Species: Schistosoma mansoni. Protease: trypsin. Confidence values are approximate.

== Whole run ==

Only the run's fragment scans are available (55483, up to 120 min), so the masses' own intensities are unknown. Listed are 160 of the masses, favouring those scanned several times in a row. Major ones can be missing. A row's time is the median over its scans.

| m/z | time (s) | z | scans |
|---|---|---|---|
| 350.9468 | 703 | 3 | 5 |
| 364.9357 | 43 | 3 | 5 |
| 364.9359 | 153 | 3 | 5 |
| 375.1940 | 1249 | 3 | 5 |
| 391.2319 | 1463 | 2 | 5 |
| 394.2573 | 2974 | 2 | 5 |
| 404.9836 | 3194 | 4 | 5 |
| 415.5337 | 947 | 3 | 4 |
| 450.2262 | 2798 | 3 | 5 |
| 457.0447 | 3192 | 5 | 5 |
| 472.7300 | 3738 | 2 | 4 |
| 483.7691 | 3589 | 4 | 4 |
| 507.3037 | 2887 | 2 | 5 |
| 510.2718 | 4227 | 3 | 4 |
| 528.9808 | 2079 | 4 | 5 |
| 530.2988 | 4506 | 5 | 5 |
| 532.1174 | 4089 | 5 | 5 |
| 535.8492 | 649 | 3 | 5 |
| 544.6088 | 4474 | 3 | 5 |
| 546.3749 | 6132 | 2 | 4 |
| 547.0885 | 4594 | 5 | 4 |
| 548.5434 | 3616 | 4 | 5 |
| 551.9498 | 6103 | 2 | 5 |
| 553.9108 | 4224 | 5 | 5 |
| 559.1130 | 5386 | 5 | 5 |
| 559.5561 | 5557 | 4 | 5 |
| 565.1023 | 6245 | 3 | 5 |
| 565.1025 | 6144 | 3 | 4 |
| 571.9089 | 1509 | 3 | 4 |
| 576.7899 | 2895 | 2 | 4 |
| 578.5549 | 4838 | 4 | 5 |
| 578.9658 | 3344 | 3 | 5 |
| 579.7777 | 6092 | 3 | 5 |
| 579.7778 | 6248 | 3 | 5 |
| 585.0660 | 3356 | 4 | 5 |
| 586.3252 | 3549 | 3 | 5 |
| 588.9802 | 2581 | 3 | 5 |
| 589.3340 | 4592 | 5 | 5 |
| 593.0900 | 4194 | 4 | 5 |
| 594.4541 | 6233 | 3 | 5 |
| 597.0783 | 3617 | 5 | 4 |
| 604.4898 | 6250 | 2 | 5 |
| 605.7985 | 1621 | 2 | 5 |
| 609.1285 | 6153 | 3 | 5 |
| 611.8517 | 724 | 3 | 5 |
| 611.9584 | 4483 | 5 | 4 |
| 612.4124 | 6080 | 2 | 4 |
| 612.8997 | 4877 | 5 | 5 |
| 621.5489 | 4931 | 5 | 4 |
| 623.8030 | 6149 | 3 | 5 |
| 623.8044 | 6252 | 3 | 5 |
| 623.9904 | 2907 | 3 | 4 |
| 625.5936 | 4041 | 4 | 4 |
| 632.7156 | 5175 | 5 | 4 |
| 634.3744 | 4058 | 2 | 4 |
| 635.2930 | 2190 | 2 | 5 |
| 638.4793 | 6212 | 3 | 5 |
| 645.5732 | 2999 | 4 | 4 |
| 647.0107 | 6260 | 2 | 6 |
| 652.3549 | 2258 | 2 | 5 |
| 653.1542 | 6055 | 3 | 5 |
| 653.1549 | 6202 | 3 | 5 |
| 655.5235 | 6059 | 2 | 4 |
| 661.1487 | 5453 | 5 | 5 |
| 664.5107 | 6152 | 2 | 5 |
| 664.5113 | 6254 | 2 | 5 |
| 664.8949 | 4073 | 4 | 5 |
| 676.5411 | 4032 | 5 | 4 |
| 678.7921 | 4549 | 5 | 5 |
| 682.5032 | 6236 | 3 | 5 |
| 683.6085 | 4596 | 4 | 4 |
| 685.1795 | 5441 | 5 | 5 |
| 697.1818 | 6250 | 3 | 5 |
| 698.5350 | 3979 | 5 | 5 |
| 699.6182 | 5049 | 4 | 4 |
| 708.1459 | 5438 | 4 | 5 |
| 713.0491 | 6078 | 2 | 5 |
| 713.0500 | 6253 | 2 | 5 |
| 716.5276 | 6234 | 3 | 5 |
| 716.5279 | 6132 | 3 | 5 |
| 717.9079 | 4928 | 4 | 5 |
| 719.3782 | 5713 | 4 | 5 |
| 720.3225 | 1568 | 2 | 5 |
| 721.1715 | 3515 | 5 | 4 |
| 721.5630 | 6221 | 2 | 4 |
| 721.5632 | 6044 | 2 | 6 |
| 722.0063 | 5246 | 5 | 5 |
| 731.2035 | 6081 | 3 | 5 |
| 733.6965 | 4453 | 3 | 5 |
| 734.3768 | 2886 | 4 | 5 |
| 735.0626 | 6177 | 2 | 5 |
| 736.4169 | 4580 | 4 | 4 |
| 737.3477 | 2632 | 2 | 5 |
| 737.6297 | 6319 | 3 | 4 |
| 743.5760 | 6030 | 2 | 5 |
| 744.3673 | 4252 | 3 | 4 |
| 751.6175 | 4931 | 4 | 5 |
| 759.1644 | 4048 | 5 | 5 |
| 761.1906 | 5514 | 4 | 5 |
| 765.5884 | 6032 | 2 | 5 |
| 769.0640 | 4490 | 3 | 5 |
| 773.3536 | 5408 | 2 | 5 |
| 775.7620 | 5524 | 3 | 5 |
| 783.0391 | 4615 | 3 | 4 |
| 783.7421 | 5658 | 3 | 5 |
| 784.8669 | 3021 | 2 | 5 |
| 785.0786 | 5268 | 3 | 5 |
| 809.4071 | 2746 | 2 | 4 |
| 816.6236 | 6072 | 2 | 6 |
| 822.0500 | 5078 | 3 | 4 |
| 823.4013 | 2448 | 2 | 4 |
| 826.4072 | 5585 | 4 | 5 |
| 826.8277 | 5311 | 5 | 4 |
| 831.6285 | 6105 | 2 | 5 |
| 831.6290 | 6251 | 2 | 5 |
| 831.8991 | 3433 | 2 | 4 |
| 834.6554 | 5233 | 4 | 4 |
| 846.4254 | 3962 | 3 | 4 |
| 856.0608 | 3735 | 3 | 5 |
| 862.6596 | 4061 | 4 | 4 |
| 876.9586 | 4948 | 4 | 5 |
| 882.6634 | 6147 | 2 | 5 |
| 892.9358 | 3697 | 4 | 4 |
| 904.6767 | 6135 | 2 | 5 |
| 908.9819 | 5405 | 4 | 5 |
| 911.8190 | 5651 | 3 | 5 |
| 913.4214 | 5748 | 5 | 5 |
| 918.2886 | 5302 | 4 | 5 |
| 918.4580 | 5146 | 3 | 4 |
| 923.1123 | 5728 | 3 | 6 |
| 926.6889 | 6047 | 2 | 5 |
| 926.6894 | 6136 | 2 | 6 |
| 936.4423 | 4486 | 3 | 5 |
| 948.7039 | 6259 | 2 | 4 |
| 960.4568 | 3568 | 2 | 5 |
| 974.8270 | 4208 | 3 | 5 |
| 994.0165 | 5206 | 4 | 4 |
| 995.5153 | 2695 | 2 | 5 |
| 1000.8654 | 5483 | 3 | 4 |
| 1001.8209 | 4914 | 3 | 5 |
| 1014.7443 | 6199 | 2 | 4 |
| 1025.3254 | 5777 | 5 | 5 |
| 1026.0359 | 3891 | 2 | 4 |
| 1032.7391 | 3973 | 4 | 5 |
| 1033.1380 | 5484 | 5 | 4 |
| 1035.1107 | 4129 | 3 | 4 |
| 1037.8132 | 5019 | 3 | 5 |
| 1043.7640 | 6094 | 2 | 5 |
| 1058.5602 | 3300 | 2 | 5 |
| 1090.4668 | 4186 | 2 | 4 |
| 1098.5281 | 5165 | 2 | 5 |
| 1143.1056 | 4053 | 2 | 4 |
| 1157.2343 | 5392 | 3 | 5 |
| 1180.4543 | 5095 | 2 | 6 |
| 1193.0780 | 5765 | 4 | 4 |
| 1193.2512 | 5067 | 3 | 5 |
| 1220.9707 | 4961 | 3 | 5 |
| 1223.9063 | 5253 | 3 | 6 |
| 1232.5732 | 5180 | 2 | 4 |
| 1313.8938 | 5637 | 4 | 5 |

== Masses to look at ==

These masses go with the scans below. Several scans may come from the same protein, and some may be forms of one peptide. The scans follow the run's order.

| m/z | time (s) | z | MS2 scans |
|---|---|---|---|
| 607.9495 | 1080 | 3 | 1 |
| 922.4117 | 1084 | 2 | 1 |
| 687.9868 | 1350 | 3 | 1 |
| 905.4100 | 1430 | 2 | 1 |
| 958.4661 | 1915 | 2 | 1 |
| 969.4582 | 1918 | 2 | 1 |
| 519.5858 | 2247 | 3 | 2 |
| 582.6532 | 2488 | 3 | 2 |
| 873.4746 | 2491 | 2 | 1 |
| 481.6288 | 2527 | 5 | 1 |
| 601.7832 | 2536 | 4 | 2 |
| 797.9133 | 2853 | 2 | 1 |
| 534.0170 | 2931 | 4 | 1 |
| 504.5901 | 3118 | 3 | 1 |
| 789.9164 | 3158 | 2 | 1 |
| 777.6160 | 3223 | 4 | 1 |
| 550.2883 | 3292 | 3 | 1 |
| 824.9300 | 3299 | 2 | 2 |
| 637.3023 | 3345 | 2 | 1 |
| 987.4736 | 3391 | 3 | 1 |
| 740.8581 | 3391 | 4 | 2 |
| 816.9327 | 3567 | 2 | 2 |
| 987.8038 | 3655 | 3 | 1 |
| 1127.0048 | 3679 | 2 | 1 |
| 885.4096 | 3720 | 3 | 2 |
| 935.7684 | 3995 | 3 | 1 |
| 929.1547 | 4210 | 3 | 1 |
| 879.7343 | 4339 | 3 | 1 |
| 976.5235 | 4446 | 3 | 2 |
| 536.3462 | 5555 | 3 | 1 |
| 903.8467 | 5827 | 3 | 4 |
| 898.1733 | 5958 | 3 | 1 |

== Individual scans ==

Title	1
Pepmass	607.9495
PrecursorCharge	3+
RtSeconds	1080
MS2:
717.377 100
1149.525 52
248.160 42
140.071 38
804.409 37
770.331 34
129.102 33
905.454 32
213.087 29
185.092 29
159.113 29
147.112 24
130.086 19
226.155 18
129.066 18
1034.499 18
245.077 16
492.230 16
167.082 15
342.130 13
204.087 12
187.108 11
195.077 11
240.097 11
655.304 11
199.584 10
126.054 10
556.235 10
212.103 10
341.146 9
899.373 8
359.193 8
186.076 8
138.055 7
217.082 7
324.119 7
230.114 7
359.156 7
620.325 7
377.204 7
Explained peaks:
mz,ion
129.102,y1-H2O
130.086,y1-NH3
147.112,y1
159.113,int. SV-CO
167.082,int. SP-H2O
185.092,int. SP
187.108,int. SV
212.103,b2-H2O
213.087,b2-NH3
217.082,int. DE-CO
226.155,int. PK
230.114,b2
245.077,int. DE
248.160,y2
341.146,b3-H2O
342.130,b3-NH3
359.156,b3
359.193,y6++
377.204,y3
492.230,y4
556.235,b5-H2O
620.325,y5
655.304,b6-H2O
717.377,y6
770.331,b7-H2O
804.409,y7
899.373,b8-H2O
905.454,y8
1034.499,y9
1149.525,y10
Top hit: QTEQSVDETSPKDETK, almost certain, 99%
Source protein: LLGL domain-containing protein (A0A5K4FD99)

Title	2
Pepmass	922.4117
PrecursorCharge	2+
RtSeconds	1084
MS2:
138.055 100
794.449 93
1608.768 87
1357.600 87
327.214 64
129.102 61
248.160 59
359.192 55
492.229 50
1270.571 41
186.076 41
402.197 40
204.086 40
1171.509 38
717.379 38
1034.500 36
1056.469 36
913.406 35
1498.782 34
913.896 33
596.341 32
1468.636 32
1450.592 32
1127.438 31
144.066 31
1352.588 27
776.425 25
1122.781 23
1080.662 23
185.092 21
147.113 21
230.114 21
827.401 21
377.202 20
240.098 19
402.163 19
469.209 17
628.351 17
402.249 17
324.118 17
Compared with scan 1, this peptide measures about 21.98 Da heavier. Shared peaks include scan 1's b2, y1, y2, y3, y4, y6 and y9. Shifted by that mass: scan 1's y10 to 1171.509.
Explained peaks:
mz,ion
129.102,y1-H2O
147.113,y1
185.092,int. SP
230.114,b2
248.160,y2
324.118,int. SVD[Cation:Na]
359.192,y3-H2O
377.202,y3
469.209,b4-H2O
492.229,y4
717.379,y6
913.406,parent-H2O++
913.896,parent-NH3++
1034.500,y9
1127.438,b10
1171.509,y10
1270.571,y11
1352.588,b12
1357.600,y12
1450.592,b13-NH3
1468.636,y13-NH3
Top hit: QTEQSVDETSPKDETK + a sodium ion in place of a proton (+21.982 Da) (site open), highly likely, 90%
Source protein: LLGL domain-containing protein (A0A5K4FD99)

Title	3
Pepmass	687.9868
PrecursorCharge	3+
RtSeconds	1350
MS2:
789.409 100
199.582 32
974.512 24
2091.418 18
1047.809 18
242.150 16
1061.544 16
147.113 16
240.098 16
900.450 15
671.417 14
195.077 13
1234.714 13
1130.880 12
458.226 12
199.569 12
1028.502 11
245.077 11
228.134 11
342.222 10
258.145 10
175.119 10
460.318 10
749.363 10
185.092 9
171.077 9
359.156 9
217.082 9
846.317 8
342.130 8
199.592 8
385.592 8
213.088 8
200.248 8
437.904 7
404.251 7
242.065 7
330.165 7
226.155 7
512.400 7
Explained peaks:
mz,ion
147.113,y1
185.092,a2
195.077,b2-H2O
213.088,b2
258.145,y2-H2O
342.130,b3
359.156,int. TEQ
404.251,y3
749.363,y6
974.512,y8
1061.544,y9
Top hit: [Gln->pyro-Glu]-QTEQSVDETSPKDETKEK, highly likely, 90%
Source protein: LLGL domain-containing protein (A0A5K4FD99)

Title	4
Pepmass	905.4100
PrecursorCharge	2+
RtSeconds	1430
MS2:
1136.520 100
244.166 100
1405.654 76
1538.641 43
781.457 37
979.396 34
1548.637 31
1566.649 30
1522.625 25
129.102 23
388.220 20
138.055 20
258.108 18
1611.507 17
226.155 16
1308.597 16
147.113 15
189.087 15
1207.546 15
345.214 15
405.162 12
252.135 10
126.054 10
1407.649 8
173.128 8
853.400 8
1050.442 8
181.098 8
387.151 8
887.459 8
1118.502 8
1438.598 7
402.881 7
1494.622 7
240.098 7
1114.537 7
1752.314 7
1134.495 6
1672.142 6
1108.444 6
Explained peaks:
mz,ion
129.102,y1-H2O
147.113,y1
189.087,b2
226.155,y2-H2O
244.166,y2
258.108,b3-H2O
345.214,y3
387.151,b4-H2O
405.162,b4
853.400,y7
1108.444,b11
1118.502,y10-H2O
1136.520,y10
1207.546,y11
1308.597,y12
1405.654,y13
1548.637,b15-H2O
1566.649,b15
Top hit: TSSEPTAPADEQQTTPK and a sodium ion in place of a proton (+21.982 Da), position not fixed by the fragments, highly likely, 90%
Source protein: LLGL domain-containing protein (A0A5K4FD99)

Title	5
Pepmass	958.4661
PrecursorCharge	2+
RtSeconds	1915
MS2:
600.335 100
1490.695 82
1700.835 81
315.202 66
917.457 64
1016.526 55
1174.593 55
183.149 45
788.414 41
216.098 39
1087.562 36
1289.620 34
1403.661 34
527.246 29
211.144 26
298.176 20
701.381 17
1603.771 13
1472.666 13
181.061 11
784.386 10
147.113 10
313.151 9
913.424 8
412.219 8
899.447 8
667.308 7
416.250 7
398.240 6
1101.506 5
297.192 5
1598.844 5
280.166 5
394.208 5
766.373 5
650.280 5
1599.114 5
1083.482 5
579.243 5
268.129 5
Explained peaks:
mz,ion
147.113,y1
183.149,int. PL-CO
211.144,int. PL
216.098,b2
297.192,y3-H2O
298.176,y3-NH3
313.151,b3
315.202,y3
398.240,y4-H2O
412.219,int. PLSN
416.250,y4
527.246,int. PLSND
600.335,y6
701.381,y7
788.414,y8
899.447,y9-H2O
917.457,y9
1016.526,y10
1087.562,y11
1174.593,y12
1289.620,y13
1403.661,y14
1490.695,y15
1603.771,y16
1700.835,y17
Top hit: SQPLSNDSAVESTPSTPAK, almost certain, 99%
Source protein: LLGL domain-containing protein (A0A5K4FD99)

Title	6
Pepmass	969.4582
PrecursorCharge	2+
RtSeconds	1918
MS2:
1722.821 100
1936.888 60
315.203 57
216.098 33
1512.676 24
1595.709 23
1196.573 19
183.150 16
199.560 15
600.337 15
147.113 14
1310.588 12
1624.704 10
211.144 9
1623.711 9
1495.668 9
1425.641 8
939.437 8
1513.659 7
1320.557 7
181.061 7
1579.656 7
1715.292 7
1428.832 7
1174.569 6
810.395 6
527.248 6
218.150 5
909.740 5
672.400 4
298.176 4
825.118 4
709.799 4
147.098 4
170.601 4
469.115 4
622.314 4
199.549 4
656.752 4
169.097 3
Against scan 5, the neutral mass is about 21.98 Da heavier. Recurring here: that scan's b2, y1, y3 and y6. Shifted by that mass: that scan's y9 to 939.437, y12 to 1196.573, y14 to 1425.641, y15 to 1512.676, y17 to 1722.821.
Explained peaks:
mz,ion
147.113,y1
169.097,int. PA
183.150,int. PL-CO
211.144,int. PL
216.098,b2
218.150,y2
298.176,y3-NH3
315.203,y3
527.248,int. PLSND
600.337,y6
939.437,y9
1196.573,y12
1320.557,b13-H2O
1425.641,y14
1495.668,y15-NH3
1512.676,y15
1595.709,a16
1623.711,b16
1624.704,b16 isotope
1722.821,y17
Top hit: SQPLSNDSAVESTPSTPAK and a sodium ion in place of a proton (+21.982 Da), position not fixed by the fragments, highly likely, 90%
Source protein: LLGL domain-containing protein (A0A5K4FD99)

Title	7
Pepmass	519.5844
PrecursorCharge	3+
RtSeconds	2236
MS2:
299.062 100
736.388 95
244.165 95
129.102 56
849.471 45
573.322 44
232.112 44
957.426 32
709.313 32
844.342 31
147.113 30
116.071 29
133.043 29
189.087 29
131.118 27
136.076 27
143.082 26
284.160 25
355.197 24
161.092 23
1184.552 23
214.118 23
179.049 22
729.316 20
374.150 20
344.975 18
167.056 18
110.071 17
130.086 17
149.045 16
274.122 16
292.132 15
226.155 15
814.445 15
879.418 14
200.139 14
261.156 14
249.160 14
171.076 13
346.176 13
Explained peaks:
mz,ion
110.071,immonium H
129.102,y1-H2O
130.086,y1-NH3
133.043,immonium C(cam)
147.113,y1
261.156,y2
274.122,b2
729.316,y6
844.342,y7
957.426,y8
1184.552,y10
Top hit: IC[Carbamidomethyl]VNLIDHSDENK, almost certain, 99%
Source protein: LLGL domain-containing protein (A0A5K4FD99)

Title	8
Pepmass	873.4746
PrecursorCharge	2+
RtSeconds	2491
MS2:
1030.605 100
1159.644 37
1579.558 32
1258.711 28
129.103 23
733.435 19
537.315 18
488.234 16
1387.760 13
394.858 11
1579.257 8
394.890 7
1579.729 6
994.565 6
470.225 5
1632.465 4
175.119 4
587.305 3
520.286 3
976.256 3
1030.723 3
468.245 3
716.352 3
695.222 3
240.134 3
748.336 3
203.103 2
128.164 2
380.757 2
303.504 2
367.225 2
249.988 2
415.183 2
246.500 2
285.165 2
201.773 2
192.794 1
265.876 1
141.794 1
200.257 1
Explained peaks:
mz,ion
175.119,y1
203.103,a2
470.225,b4-H2O
488.234,b4
520.286,y5-NH3
537.315,y5
587.305,b5
716.352,b6
733.435,y7
1030.605,y10
1159.644,y11
1258.711,y12
1387.760,y13
Top hit: TEKEVEPSLPVPPAPR, highly likely, 90%
Source protein: LLGL domain-containing protein (A0A5K4FD99)

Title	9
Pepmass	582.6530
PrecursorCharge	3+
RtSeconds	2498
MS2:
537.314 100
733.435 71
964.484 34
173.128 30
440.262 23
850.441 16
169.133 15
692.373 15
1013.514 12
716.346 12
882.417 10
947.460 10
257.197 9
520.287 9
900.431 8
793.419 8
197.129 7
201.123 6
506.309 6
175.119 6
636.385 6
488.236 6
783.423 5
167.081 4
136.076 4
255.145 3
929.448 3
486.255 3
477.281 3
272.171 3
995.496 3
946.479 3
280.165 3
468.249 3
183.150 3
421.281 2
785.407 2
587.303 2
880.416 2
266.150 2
The same neutral mass as scan 8, at another charge and at about the same time. Recurring here: scan 8's b4, b5, b6, y1, y5 and y7.
Explained peaks:
mz,ion
169.133,int. PV-CO
173.128,int. SL-CO
175.119,y1
197.129,int. PV
201.123,int. SL
255.145,y2-NH3
266.150,int. PPA
272.171,y2
440.262,y4
486.255,int. EKEV
488.236,b4
520.287,y5-NH3
537.314,y5
587.303,b5
636.385,y6
716.346,b6
733.435,y7
882.417,b8-H2O
900.431,b8
995.496,b9-H2O
1013.514,b9
Top hit: TEKEVEPSLPVPPAPR, almost certain, 99%
Source protein: LLGL domain-containing protein (A0A5K4FD99)

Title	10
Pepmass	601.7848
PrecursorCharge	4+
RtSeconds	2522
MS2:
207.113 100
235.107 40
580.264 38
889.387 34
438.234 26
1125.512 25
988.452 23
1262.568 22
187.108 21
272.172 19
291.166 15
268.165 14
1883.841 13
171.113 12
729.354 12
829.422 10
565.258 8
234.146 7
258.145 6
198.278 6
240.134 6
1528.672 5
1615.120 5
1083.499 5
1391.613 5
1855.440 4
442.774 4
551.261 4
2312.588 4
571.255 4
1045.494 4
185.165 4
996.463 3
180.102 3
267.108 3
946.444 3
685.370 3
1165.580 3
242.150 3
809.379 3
Explained peaks:
mz,ion
171.113,int. AV
187.108,int. VS
207.113,a2
234.146,y2
235.107,b2
240.134,int. AVS-H2O
242.150,int. LQ
258.145,int. AVS
267.108,int. HE
291.166,y3
438.234,y4
729.354,y6
889.387,y7
988.452,y8
1125.512,y9
1262.568,y10
1391.613,y11
1528.672,y12
Top hit: YAVSVLQDHEHHVC[Carbamidomethyl]YQFGSK, almost certain, 99%
Source protein: LLGL domain-containing protein (A0A5K4FD99)

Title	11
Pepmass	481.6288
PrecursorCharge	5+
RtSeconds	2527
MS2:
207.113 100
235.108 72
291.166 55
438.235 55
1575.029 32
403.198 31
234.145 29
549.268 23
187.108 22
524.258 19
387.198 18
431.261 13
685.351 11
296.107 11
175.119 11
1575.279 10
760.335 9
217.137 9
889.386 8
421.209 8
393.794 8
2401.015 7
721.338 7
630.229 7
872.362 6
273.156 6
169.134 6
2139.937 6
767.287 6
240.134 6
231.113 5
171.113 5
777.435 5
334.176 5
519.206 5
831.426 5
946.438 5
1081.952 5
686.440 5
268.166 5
The same neutral mass as scan 10, at another charge and at about the same time. Shared peaks include scan 10's b2, y2, y3, y4 and y7.
Explained peaks:
mz,ion
171.113,int. AV
187.108,int. VS
207.113,a2
234.145,y2
235.108,b2
273.156,y3-H2O
291.166,y3
334.176,b3
403.198,b4-H2O
421.209,b4
438.235,y4
549.268,y5-NH3
872.362,y7-NH3
889.386,y7
Top hit: YAVSVLQDHEHHVC[Carbamidomethyl]YQFGSK, highly likely, 90%
Source protein: LLGL domain-containing protein (A0A5K4FD99)

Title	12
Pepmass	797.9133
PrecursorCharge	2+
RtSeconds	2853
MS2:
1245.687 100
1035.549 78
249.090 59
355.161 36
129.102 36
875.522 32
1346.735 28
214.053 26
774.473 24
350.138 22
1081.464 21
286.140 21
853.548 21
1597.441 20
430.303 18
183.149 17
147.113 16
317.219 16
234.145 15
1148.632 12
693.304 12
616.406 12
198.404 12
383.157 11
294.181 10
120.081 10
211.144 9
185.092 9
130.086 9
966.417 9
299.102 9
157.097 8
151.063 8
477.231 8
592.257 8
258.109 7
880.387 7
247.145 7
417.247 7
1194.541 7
Explained peaks:
mz,ion
129.102,y1-H2O
130.086,y1-NH3
147.113,y1
183.149,int. PI-CO
185.092,b2-CH4SO
211.144,int. PI
249.090,b2
286.140,b3-CH4SO
317.219,y3
350.138,b3
430.303,y4
616.406,y6
774.473,y8
875.522,y9
1035.549,y10
1148.632,y11
1245.687,y12
1346.735,y13
Top hit: TM[Oxidation]TPIC[Carbamidomethyl]TGTSVIGIK, almost certain, 99%
Source protein: Proteasome subunit beta (G4LYE6)

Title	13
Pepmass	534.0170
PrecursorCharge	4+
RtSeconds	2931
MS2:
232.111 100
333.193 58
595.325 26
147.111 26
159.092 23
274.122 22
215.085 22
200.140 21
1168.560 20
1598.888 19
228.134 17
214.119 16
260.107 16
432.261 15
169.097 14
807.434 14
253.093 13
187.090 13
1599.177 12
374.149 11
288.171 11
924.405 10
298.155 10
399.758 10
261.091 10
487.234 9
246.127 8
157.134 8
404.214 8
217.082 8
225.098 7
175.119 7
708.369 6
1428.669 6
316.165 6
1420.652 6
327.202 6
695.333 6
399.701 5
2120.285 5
Compared with scan 7, the neutral mass is about 576.31 Da heavier. The peaks in common include scan 7's b2 and y1. Shifted by that mass: that scan's y7 to 1420.652 (y11 here).
Explained peaks:
mz,ion
147.111,y1
159.092,immonium W
246.127,a2
274.122,b2
316.165,y2-NH3
327.202,int. VNL
333.193,y2
374.149,int. C[Carbamidomethyl]VN
432.261,y3
487.234,b4
595.325,y4
1168.560,y9
1420.652,y11
Top hit: IC[Carbamidomethyl]VNLIDHSDENKYVWK, almost certain, 99%
Source protein: LLGL domain-containing protein (A0A5K4FD99)

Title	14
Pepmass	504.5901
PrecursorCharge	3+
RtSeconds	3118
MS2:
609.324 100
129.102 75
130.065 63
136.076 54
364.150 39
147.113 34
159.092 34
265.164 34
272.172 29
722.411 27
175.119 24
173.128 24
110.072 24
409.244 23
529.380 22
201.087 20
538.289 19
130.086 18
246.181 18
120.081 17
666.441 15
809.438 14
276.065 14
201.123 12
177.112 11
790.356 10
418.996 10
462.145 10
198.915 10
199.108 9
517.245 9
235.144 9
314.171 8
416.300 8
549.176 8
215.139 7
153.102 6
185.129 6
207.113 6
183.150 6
Explained peaks:
mz,ion
129.102,y1-H2O
130.086,y1-NH3
136.076,immonium Y
147.113,y1
159.092,immonium W
173.128,int. SI-CO
185.129,int. IA
201.087,int. AE
201.123,int. SI
246.181,y2
276.065,int. C[Carbamidomethyl]D
314.171,int. IAE
364.150,int. AEY
409.244,y3
462.145,int. C[Carbamidomethyl]DW
517.245,b4
538.289,y4
549.176,int. C[Carbamidomethyl]DWS
609.324,y5
722.411,y6
790.356,b6
809.438,y7
Top hit: LKC[Carbamidomethyl]DWSIAEYVK, almost certain, 99%
Source protein: Proteasome subunit beta (G4LYE6)

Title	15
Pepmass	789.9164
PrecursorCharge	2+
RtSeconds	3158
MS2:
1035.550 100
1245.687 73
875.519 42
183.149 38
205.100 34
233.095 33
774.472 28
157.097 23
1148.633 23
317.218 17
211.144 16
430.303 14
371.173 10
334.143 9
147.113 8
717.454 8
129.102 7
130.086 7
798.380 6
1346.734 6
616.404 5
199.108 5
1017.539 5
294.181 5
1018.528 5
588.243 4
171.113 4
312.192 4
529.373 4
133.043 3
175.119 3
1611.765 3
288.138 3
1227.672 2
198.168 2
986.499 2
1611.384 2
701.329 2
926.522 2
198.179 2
Relative to scan 12, this peptide measures about 15.99 Da lighter. Shared peaks include that scan's y4, y6, y8, y9, y10, y11, y12 and y13. Moved by the same mass: scan 12's b2 to 233.095, b3 to 334.143.
Explained peaks:
mz,ion
129.102,y1-H2O
130.086,y1-NH3
133.043,immonium C(cam)
147.113,y1
171.113,int. IG
183.149,int. PI-CO
199.108,int. TP
205.100,a2
211.144,int. PI
233.095,b2
294.181,int. TPI-H2O
312.192,int. TPI
317.218,y3
334.143,b3
371.173,int. PIC[Carbamidomethyl]
430.303,y4
529.373,y5
616.404,y6
717.454,y7
774.472,y8
875.519,y9
1017.539,y10-H2O
1018.528,y10-NH3
1035.550,y10
1148.633,y11
1227.672,y12-H2O
1245.687,y12
1346.734,y13
Top hit: TMTPIC[Carbamidomethyl]TGTSVIGIK, almost certain, 99%
Source protein: Proteasome subunit beta (G4LYE6)

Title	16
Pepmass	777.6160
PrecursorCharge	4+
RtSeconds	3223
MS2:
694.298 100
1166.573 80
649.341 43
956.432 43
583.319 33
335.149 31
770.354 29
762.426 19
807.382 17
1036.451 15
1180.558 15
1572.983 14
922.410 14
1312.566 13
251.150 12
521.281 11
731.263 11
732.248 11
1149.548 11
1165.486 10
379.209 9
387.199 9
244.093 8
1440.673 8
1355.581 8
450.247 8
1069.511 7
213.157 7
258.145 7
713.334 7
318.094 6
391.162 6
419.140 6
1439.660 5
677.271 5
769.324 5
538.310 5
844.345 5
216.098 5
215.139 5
Explained peaks:
mz,ion
215.139,int. IT
216.098,int. TN
251.150,b2
318.094,int. SDD
379.209,b3
419.140,int. TSDD
450.247,b4
521.281,b5
649.341,b6
713.334,y7
762.426,b7
770.354,y8
956.432,y9
1069.511,y10
1149.548,y11-NH3
1166.573,y11
1180.558,b11
Top hit: LHQAAQITSDDITNC[Carbamidomethyl]SWPIWGGSHNGNK, highly likely, 90%
Source protein: LLGL domain-containing protein (A0A5K4FD99)

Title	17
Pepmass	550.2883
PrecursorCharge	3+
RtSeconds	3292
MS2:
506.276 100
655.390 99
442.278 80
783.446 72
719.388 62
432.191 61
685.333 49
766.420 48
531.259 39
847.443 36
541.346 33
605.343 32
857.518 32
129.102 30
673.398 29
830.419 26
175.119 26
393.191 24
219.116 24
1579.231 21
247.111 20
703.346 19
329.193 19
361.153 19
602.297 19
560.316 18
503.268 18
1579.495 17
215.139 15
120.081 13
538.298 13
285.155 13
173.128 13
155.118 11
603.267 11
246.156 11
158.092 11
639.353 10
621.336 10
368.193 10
Explained peaks:
mz,ion
158.092,y1-NH3
175.119,y1
219.116,a2
246.156,y2
247.111,b2
285.155,int. VNA
329.193,y3-CH4SO
361.153,b3
368.193,b4-CH4SO
393.191,y3
432.191,b4
442.278,y4-CH4SO
503.268,a5
506.276,y4
531.259,b5
538.298,b6-CH4SO
541.346,y5-CH4SO
602.297,b6
605.343,y5
655.390,y6-CH4SO
685.333,b7-H2O
703.346,b7
719.388,y6
783.446,y7-CH4SO
830.419,y7-NH3
847.443,y7
Top hit: M[Oxidation]VNAVATVQNVIM[Oxidation]AR, almost certain, 99%
Source protein: LLGL domain-containing protein (A0A5K4FD99)

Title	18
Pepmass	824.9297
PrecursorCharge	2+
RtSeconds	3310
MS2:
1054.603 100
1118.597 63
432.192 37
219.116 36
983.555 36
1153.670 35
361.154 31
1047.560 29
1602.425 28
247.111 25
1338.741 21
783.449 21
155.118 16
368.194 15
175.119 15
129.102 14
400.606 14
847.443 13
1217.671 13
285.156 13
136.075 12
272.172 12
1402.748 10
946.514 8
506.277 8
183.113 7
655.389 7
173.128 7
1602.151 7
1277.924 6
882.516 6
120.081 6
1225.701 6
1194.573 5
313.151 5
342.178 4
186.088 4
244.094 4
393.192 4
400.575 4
Same neutral mass as scan 17, at another charge and at about the same time. The peaks in common include that scan's b2, b3, b4, y1, y3, y4 and y7.
Explained peaks:
mz,ion
175.119,y1
183.113,b2-CH4SO
186.088,int. NA
219.116,a2
247.111,b2
285.156,int. VNA
342.178,int. VQN
361.154,b3
368.194,b4-CH4SO
393.192,y3
432.192,b4
506.277,y4
655.389,y6-CH4SO
783.449,y7-CH4SO
847.443,y7
882.516,y8-CH4SO
946.514,y8
1047.560,y9
1054.603,y10-CH4SO
1118.597,y10
1153.670,y11-CH4SO
1217.671,y11
1338.741,y13-CH4SO
1402.748,y13
Top hit: M[Oxidation]VNAVATVQNVIM[Oxidation]AR, almost certain, 99%
Source protein: LLGL domain-containing protein (A0A5K4FD99)

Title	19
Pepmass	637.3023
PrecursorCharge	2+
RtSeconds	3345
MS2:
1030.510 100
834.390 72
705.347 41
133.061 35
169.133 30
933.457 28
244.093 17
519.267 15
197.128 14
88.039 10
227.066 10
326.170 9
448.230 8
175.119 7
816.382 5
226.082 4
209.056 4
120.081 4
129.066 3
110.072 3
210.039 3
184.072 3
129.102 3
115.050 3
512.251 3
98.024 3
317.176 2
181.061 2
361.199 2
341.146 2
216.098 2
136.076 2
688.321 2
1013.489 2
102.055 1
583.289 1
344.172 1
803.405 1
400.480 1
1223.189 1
Explained peaks:
mz,ion
88.039,a1
102.055,immonium E
169.133,int. PV-CO
175.119,y1
197.128,int. PV
216.098,a2
226.082,b2-H2O
227.066,b2-NH3
244.093,b2
326.170,int. PVE
341.146,b3
344.172,y2-NH3
361.199,y2
448.230,y3
512.251,int. PVEW
519.267,y4
583.289,int. PVEWA
688.321,y5-NH3
705.347,y5
816.382,y6-H2O
834.390,y6
933.457,y7
1013.489,y8-NH3
1030.510,y8
Top hit: DQPVEWASWR, almost certain, 99%
Source protein: LLGL domain-containing protein (A0A5K4FD99)

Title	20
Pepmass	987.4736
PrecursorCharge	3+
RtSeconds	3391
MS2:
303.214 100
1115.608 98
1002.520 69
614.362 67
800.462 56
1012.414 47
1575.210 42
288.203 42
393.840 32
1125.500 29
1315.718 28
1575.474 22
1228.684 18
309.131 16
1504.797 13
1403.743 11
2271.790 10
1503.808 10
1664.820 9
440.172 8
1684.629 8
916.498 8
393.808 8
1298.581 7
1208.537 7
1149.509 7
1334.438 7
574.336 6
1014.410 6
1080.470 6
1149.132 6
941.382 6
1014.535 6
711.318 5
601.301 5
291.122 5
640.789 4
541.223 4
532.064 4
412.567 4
Explained peaks:
mz,ion
291.122,b3-H2O
303.214,y2
309.131,b3
440.172,b4
541.223,b5
614.362,y5
640.789,b13-NH3++
711.318,b7
800.462,y7
941.382,b9
1002.520,y9
1012.414,b10
1115.608,y10
1125.500,b11
1208.537,b12-H2O
1228.684,y11
1315.718,y12
1503.808,y14
Top hit: NGHMTLGDDALTAC[Carbamidomethyl]TSSIISDSVPVDKR, almost certain, 99%
Source protein: LLGL domain-containing protein (A0A5K4FD99)

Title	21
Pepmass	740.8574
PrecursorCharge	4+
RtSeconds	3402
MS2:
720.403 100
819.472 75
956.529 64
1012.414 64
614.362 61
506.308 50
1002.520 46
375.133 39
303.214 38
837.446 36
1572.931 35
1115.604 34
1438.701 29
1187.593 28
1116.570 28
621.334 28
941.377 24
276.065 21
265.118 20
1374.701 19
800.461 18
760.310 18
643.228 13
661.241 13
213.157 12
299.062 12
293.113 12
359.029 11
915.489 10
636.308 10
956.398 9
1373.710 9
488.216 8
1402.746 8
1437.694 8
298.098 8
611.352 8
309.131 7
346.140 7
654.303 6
Same neutral mass as scan 20, at another charge and at about the same time. The peaks in common include that scan's b3, b9, b10, y2, y5, y7, y9 and y10.
Explained peaks:
mz,ion
303.214,y2
309.131,b3
614.362,y5
654.303,b6
800.461,y7
915.489,y8
941.377,b9
1002.520,y9
1012.414,b10
1115.604,y10
1402.746,y13
Top hit: NGHMTLGDDALTAC[Carbamidomethyl]TSSIISDSVPVDKR, highly likely, 90%
Source protein: LLGL domain-containing protein (A0A5K4FD99)

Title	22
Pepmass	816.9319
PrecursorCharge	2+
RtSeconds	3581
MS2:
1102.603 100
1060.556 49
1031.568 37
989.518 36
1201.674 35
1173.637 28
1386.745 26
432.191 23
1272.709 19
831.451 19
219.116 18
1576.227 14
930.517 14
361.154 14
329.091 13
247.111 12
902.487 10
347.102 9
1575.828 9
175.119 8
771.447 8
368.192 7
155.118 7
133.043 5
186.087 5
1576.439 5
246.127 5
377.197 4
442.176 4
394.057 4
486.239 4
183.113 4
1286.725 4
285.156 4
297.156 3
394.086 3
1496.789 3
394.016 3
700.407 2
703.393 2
Relative to scan 17, the neutral mass is about 15.99 Da lighter. The peaks in common include scan 17's b2, b3, b4 and y1. Shifted by that mass: scan 17's y3 to 377.197, y6 to 703.393, y7 to 831.451.
Explained peaks:
mz,ion
175.119,y1
183.113,b2-CH4SO
186.087,int. NA
219.116,a2
247.111,b2
285.156,int. VNA
297.156,b3-CH4SO
361.154,b3
368.192,b4-CH4SO
377.197,y3
432.191,b4
703.393,y6
831.451,y7
930.517,y8
1031.568,y9
1102.603,y10
1201.674,y11
1272.709,y12
1386.745,y13
Top hit: M[Oxidation]VNAVATVQNVIMAR, almost certain, 99%
Source protein: LLGL domain-containing protein (A0A5K4FD99)
Probably co-isolated: EGC[Carbamidomethyl]LLASMAQQGLVR, 2+, precursor 816.91. Ions: b3 347.102, y6 700.407, y7 771.447, y8 902.487, y9 989.518, y10 1060.556, y11 1173.637, y12 1286.725

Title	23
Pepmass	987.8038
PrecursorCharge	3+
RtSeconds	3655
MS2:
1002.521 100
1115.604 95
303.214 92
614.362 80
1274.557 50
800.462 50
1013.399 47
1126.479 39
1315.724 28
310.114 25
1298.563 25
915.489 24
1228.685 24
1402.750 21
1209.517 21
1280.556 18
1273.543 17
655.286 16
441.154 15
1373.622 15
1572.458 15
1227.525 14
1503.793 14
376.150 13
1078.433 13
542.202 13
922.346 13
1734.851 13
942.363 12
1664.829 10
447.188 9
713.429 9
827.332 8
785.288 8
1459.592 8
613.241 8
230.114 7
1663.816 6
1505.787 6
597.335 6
Compared with scan 21, the neutral mass is about 0.99 Da heavier. Shared peaks include scan 21's y2, y5, y7, y8, y9, y10 and y13. Shifted by that mass: that scan's b3 to 310.114, b6 to 655.286, b9 to 942.363, b10 to 1013.399.
Explained peaks:
mz,ion
303.214,y2
310.114,b3
441.154,b4
542.202,b5
597.335,y5-NH3
614.362,y5
655.286,b6
713.429,y6
800.462,y7
827.332,b8
915.489,y8
942.363,b9
1002.521,y9
1013.399,b10
1115.604,y10
1126.479,b11
1209.517,b12-H2O
1227.525,b12
1228.685,y11
1280.556,b13-H2O
1298.563,b13
1315.724,y12
1402.750,y13
1503.793,y14
1663.816,y15
1664.829,y15 isotope
1734.851,y16
Top hit: N[Deamidated]GHMTLGDDALTAC[Carbamidomethyl]TSSIISDSVPVDKR, almost certain, 98%
Source protein: LLGL domain-containing protein (A0A5K4FD99)

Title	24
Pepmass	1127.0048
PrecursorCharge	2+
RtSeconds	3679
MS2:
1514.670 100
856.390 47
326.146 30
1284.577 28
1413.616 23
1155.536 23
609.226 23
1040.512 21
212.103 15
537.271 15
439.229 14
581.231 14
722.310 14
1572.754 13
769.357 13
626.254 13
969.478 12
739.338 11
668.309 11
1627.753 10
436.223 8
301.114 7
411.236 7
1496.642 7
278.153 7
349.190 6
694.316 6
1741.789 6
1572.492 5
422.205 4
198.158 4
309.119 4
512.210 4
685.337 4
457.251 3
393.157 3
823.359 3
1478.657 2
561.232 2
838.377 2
Explained peaks:
mz,ion
212.103,int. PN
278.153,y2
301.114,b4
326.146,int. PNN
349.190,y3
436.223,y4
439.229,int. PNNI
512.210,b6
537.271,y5
609.226,b7-NH3
626.254,b7
668.309,y6
722.310,b8-NH3
739.338,b8
769.357,y7
823.359,b9-NH3
838.377,y8-H2O
856.390,y8
969.478,y9
1040.512,y10
1155.536,y11
1284.577,y12
1413.616,y13
1514.670,y14
1627.753,y15
1741.789,y16
Top hit: AGGDPNNITEEDAISTMTSAMK, almost certain, 99%
Source protein: Proteasome subunit beta (G4LYE6)

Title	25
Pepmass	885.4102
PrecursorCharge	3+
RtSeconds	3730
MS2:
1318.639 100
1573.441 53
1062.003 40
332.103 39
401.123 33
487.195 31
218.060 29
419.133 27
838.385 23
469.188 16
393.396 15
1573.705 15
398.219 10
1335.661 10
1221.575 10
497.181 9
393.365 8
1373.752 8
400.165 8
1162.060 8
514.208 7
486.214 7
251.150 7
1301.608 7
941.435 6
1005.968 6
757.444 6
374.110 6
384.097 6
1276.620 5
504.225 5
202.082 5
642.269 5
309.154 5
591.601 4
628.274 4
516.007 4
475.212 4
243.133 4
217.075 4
Explained peaks:
mz,ion
202.082,int. NS
218.060,b2
243.133,int. LE
332.103,b3
401.123,b4-H2O
419.133,b4
514.208,b5-H2O
628.274,b6-NH3
642.269,y5
838.385,y7
1062.003,y17++
1162.060,y19++
1221.575,y10-NH3
1318.639,y11-NH3
1335.661,y11
Top hit: C[Carbamidomethyl]GNSILEEETWPPFRPVGYC[Carbamidomethyl]SR, highly likely, 90%
Source protein: LLGL domain-containing protein (A0A5K4FD99)

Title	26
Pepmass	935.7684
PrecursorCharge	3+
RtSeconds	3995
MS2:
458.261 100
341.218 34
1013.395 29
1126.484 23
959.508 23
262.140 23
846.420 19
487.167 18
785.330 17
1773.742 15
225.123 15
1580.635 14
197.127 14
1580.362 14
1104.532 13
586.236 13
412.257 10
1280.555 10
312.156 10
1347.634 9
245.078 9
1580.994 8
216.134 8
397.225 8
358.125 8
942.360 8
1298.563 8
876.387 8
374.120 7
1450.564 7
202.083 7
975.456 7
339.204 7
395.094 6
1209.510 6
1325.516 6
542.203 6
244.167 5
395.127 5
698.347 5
Relative to scan 23, the neutral mass is about 156.11 Da lighter. Shared peaks include scan 23's b5, b9, b10, b11 and b13. Shifted by that mass: scan 23's y5 to 458.261 (y4 here), y9 to 846.420 (y8 here), y10 to 959.508 (y9 here).
Explained peaks:
mz,ion
197.127,int. VP
262.140,y2
312.156,int. PVD
458.261,y4
542.203,b5
846.420,y8
942.360,b9
959.508,y9
1013.395,b10
1126.484,b11
1209.510,b12-H2O
1280.555,b13-H2O
1298.563,b13
Top hit: N[Deamidated]GHMTLGDDALTAC[Carbamidomethyl]TSSIISDSVPVDK, highly likely, 85%
Source protein: LLGL domain-containing protein (A0A5K4FD99)

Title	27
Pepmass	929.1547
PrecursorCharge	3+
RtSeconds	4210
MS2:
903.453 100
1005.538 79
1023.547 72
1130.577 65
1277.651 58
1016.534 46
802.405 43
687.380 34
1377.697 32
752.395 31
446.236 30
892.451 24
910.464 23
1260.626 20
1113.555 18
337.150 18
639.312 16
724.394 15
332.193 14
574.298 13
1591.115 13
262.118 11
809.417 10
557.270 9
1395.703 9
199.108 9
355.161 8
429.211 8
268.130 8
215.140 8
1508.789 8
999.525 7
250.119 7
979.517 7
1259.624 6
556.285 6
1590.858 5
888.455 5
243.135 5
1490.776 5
Explained peaks:
mz,ion
199.108,int. PT
215.140,int. TI
262.118,int. FN
332.193,y3
429.211,y4-NH3
446.236,y4
557.270,y5-NH3
574.298,y5
639.312,b6
687.380,y6
724.394,a7
752.395,b7
802.405,y7
809.417,b8
892.451,b9-H2O
903.453,y8
910.464,b9
1005.538,b10-H2O
1016.534,y9
1023.547,b10
1113.555,y10-NH3
1130.577,y10
1260.626,y11-NH3
1277.651,y11
1377.697,b14-H2O
1395.703,b14
1490.776,b15-H2O
1508.789,b15
Top hit: ADTTIHLGTLPTSSLFNLTDLQNGQK, almost certain, 99%
Source protein: LLGL domain-containing protein (A0A5K4FD99)

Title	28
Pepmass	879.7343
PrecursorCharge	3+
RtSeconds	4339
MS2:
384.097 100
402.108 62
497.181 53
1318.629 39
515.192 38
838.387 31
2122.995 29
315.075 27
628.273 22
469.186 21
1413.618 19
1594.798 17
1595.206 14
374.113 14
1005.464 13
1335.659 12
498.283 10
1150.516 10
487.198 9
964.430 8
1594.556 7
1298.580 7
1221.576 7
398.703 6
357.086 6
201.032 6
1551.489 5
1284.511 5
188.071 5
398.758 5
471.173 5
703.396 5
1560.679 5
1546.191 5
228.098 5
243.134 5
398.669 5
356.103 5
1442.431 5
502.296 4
Explained peaks:
mz,ion
201.032,b2
243.134,int. LE
315.075,b3
374.113,a4
384.097,b4-H2O
402.108,b4
487.198,a5
497.181,b5-H2O
498.283,int. PPFR
515.192,b5
628.273,b6
838.387,y7
1005.464,y16++
1221.576,y10-NH3
1284.511,b11-H2O
1318.629,y11-NH3
1335.659,y11
2122.995,y17
Top hit: C[Pyro-carbamidomethyl]GNSILEEETWPPFRPVGYC[Carbamidomethyl]SR, about even, 40%
Source protein: LLGL domain-containing protein (A0A5K4FD99), if the peptide is right

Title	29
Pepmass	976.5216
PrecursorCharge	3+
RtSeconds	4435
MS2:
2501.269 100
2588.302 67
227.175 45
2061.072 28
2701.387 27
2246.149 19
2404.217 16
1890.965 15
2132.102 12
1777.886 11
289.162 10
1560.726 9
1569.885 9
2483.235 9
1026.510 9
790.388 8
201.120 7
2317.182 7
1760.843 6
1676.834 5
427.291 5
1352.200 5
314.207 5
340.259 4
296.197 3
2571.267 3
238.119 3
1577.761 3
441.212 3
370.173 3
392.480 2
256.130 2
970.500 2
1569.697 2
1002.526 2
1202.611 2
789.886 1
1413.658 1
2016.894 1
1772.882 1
Explained peaks:
mz,ion
227.175,b2
238.119,int. PSA-H2O
256.130,int. PSA
289.162,y2
296.197,int. LIS-H2O
314.207,int. LIS
340.259,b3
370.173,int. PSAN
427.291,b4
441.212,int. PSANA
790.388,y6
1002.526,y17++
1026.510,y8-NH3
1202.611,y22++
1413.658,y12-NH3
1560.726,y13-NH3
1577.761,y13
1676.834,y14
1760.843,y15-NH3
1777.886,y15
1890.965,y16
2061.072,y18
2132.102,y19
2246.149,y20
2317.182,y21
2404.217,y22
2501.269,y23
2571.267,y24-NH3
2588.302,y24
2701.387,y25
Top hit: ILISPSANAGLLTVFC[Carbamidomethyl]GGLPRPQFENR, almost certain, 99%
Source protein: LLGL domain-containing protein (A0A5K4FD99)

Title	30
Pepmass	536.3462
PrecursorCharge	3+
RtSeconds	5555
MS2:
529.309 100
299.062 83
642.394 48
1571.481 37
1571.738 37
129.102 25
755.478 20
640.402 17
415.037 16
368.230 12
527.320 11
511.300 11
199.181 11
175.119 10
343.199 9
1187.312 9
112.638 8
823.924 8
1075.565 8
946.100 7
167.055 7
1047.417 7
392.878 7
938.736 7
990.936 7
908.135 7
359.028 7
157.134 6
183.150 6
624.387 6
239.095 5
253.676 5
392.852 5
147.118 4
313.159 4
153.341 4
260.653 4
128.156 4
Explained peaks:
mz,ion
157.134,a2
175.119,y1
343.199,int. ITQ
368.230,y3-NH3
511.300,y5-H2O
527.320,b5
529.309,y5
624.387,y6-H2O
640.402,b6
642.394,y6
755.478,y7
Top hit: LAITQLLVLLGSPIR, highly likely, 90%
Source protein: LLGL domain-containing protein (A0A5K4FD99)

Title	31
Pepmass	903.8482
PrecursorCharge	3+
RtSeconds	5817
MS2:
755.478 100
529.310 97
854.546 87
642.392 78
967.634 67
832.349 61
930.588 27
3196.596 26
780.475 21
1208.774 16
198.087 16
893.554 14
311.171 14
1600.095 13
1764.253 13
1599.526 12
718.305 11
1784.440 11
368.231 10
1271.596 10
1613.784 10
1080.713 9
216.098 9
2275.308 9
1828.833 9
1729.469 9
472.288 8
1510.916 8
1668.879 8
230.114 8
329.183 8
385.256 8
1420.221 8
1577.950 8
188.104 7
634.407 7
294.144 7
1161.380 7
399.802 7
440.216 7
Against scan 30, this peptide measures about 1102.51 Da heavier. The peaks in common include scan 30's y5, y6 and y7.
Explained peaks:
mz,ion
188.104,a2
198.087,b2-H2O
216.098,b2
230.114,int. TQ
311.171,b3-H2O
329.183,b3
368.231,y3-NH3
385.256,y3
440.216,b4-H2O
472.288,y4
529.310,y5
642.392,y6
718.305,b6-NH3
755.478,y7
832.349,b7-H2O
854.546,y8
930.588,y17++
967.634,y9
1080.713,y10
1208.774,y11
Top hit: QSIENYDPRLAITQLLVLLGSPIR, almost certain, 99%
Source protein: LLGL domain-containing protein (A0A5K4FD99)

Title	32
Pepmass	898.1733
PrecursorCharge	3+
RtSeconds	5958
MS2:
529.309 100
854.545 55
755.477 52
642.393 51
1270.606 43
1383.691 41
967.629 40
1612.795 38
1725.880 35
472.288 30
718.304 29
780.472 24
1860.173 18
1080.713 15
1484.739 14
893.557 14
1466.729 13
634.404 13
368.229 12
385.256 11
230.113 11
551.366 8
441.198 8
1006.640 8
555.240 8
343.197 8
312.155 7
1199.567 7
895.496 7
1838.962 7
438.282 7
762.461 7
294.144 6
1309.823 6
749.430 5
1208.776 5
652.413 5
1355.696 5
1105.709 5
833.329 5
Relative to scan 31, the neutral mass is about 17.02 Da lighter. Shared peaks include scan 31's y4, y5, y6, y7, y8, y9, y10 and y11. Moved by the same mass: that scan's b3 to 312.155.
Explained peaks:
mz,ion
230.113,int. TQ
294.144,b3-H2O
312.155,b3
343.197,int. ITQ
368.229,y3-NH3
385.256,y3
438.282,int. PRLA
441.198,b4
472.288,y4
529.309,y5
551.366,int. PRLAI
555.240,b5
642.393,y6
652.413,int. PRLAIT
718.304,b6
755.477,y7
833.329,b7
854.545,y8
967.629,y9
1080.713,y10
1199.567,b10
1208.776,y11
1270.606,b11
1309.823,y12
1355.696,a12
1383.691,b12
1466.729,b13-H2O
1484.739,b13
1612.795,b14
1725.880,b15
1838.962,b16
1860.173,y17
Top hit: [Gln->pyro-Glu]-QSIENYDPRLAITQLLVLLGSPIR, almost certain, 99%
Source protein: LLGL domain-containing protein (A0A5K4FD99)

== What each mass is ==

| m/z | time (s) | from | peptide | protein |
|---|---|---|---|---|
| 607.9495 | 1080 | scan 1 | QTEQSVDETSPKDETK | LLGL domain-containing protein (A0A5K4FD99) |
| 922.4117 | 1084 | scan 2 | QTEQSVDETSPKDETK and a sodium ion in place of a proton (+21.982 Da), position not fixed by the fragments | LLGL domain-containing protein (A0A5K4FD99) |
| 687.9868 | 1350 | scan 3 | [Gln->pyro-Glu]-QTEQSVDETSPKDETKEK | LLGL domain-containing protein (A0A5K4FD99) |
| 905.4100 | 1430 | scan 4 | TSSEPTAPADEQQTTPK + a sodium ion in place of a proton (+21.982 Da) (site open) | LLGL domain-containing protein (A0A5K4FD99) |
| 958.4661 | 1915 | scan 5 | SQPLSNDSAVESTPSTPAK | LLGL domain-containing protein (A0A5K4FD99) |
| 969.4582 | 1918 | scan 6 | SQPLSNDSAVESTPSTPAK, carrying a sodium ion in place of a proton (+21.982 Da) at an undetermined site | LLGL domain-containing protein (A0A5K4FD99) |
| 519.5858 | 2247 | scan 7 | IC[Carbamidomethyl]VNLIDHSDENK | LLGL domain-containing protein (A0A5K4FD99) |
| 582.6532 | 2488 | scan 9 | TEKEVEPSLPVPPAPR | LLGL domain-containing protein (A0A5K4FD99) |
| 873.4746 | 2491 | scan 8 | TEKEVEPSLPVPPAPR | LLGL domain-containing protein (A0A5K4FD99) |
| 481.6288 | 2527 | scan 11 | YAVSVLQDHEHHVC[Carbamidomethyl]YQFGSK | LLGL domain-containing protein (A0A5K4FD99) |
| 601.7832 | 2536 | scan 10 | YAVSVLQDHEHHVC[Carbamidomethyl]YQFGSK | LLGL domain-containing protein (A0A5K4FD99) |
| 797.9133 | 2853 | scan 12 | TM[Oxidation]TPIC[Carbamidomethyl]TGTSVIGIK | Proteasome subunit beta (G4LYE6) |
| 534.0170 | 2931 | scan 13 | IC[Carbamidomethyl]VNLIDHSDENKYVWK | LLGL domain-containing protein (A0A5K4FD99) |
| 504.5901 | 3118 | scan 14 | LKC[Carbamidomethyl]DWSIAEYVK | Proteasome subunit beta (G4LYE6) |
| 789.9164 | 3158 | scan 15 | TMTPIC[Carbamidomethyl]TGTSVIGIK | Proteasome subunit beta (G4LYE6) |
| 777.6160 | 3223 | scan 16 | LHQAAQITSDDITNC[Carbamidomethyl]SWPIWGGSHNGNK | LLGL domain-containing protein (A0A5K4FD99) |
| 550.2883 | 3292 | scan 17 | M[Oxidation]VNAVATVQNVIM[Oxidation]AR | LLGL domain-containing protein (A0A5K4FD99) |
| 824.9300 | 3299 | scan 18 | M[Oxidation]VNAVATVQNVIM[Oxidation]AR | LLGL domain-containing protein (A0A5K4FD99) |
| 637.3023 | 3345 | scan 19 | DQPVEWASWR | LLGL domain-containing protein (A0A5K4FD99) |
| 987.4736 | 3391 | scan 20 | NGHMTLGDDALTAC[Carbamidomethyl]TSSIISDSVPVDKR | LLGL domain-containing protein (A0A5K4FD99) |
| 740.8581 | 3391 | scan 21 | NGHMTLGDDALTAC[Carbamidomethyl]TSSIISDSVPVDKR | LLGL domain-containing protein (A0A5K4FD99) |
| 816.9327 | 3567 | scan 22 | M[Oxidation]VNAVATVQNVIMAR | LLGL domain-containing protein (A0A5K4FD99) |
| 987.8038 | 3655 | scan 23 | N[Deamidated]GHMTLGDDALTAC[Carbamidomethyl]TSSIISDSVPVDKR | LLGL domain-containing protein (A0A5K4FD99) |
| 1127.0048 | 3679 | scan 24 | AGGDPNNITEEDAISTMTSAMK | Proteasome subunit beta (G4LYE6) |
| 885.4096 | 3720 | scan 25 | C[Carbamidomethyl]GNSILEEETWPPFRPVGYC[Carbamidomethyl]SR | LLGL domain-containing protein (A0A5K4FD99) |
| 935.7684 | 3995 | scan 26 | N[Deamidated]GHMTLGDDALTAC[Carbamidomethyl]TSSIISDSVPVDK | LLGL domain-containing protein (A0A5K4FD99) |
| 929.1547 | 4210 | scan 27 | ADTTIHLGTLPTSSLFNLTDLQNGQK | LLGL domain-containing protein (A0A5K4FD99) |
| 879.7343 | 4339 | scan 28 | C[Pyro-carbamidomethyl]GNSILEEETWPPFRPVGYC[Carbamidomethyl]SR (only a guess) | LLGL domain-containing protein (A0A5K4FD99), if the peptide is right |
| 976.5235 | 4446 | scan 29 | ILISPSANAGLLTVFC[Carbamidomethyl]GGLPRPQFENR | LLGL domain-containing protein (A0A5K4FD99) |
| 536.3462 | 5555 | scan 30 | LAITQLLVLLGSPIR | LLGL domain-containing protein (A0A5K4FD99) |
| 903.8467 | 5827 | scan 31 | QSIENYDPRLAITQLLVLLGSPIR | LLGL domain-containing protein (A0A5K4FD99) |
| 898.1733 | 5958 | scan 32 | [Gln->pyro-Glu]-QSIENYDPRLAITQLLVLLGSPIR | LLGL domain-containing protein (A0A5K4FD99) |

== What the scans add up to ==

- Scans 1, 2, 3, 4, 5, 6, 7, 8, 9, 10, 11, 13, 16, 17, 18, 19, 20, 21, 22, 23, 25, 26, 27, 29, 30, 31 and 32: 18 peptides of LLGL domain-containing protein (A0A5K4FD99). These scans cover residues 167-194, 290-308, 333-348, 356-365, 425-471, 557-584, 612-659, 663-686, 735-751, 832-846 and 874-908 of its 1431 residues. Scan 28 may belong here too.
- Scans 12, 14, 15 and 24: 3 peptides of Proteasome subunit beta (G4LYE6). These scans cover residues 23-37, 181-202 and 233-244 of its 247 residues.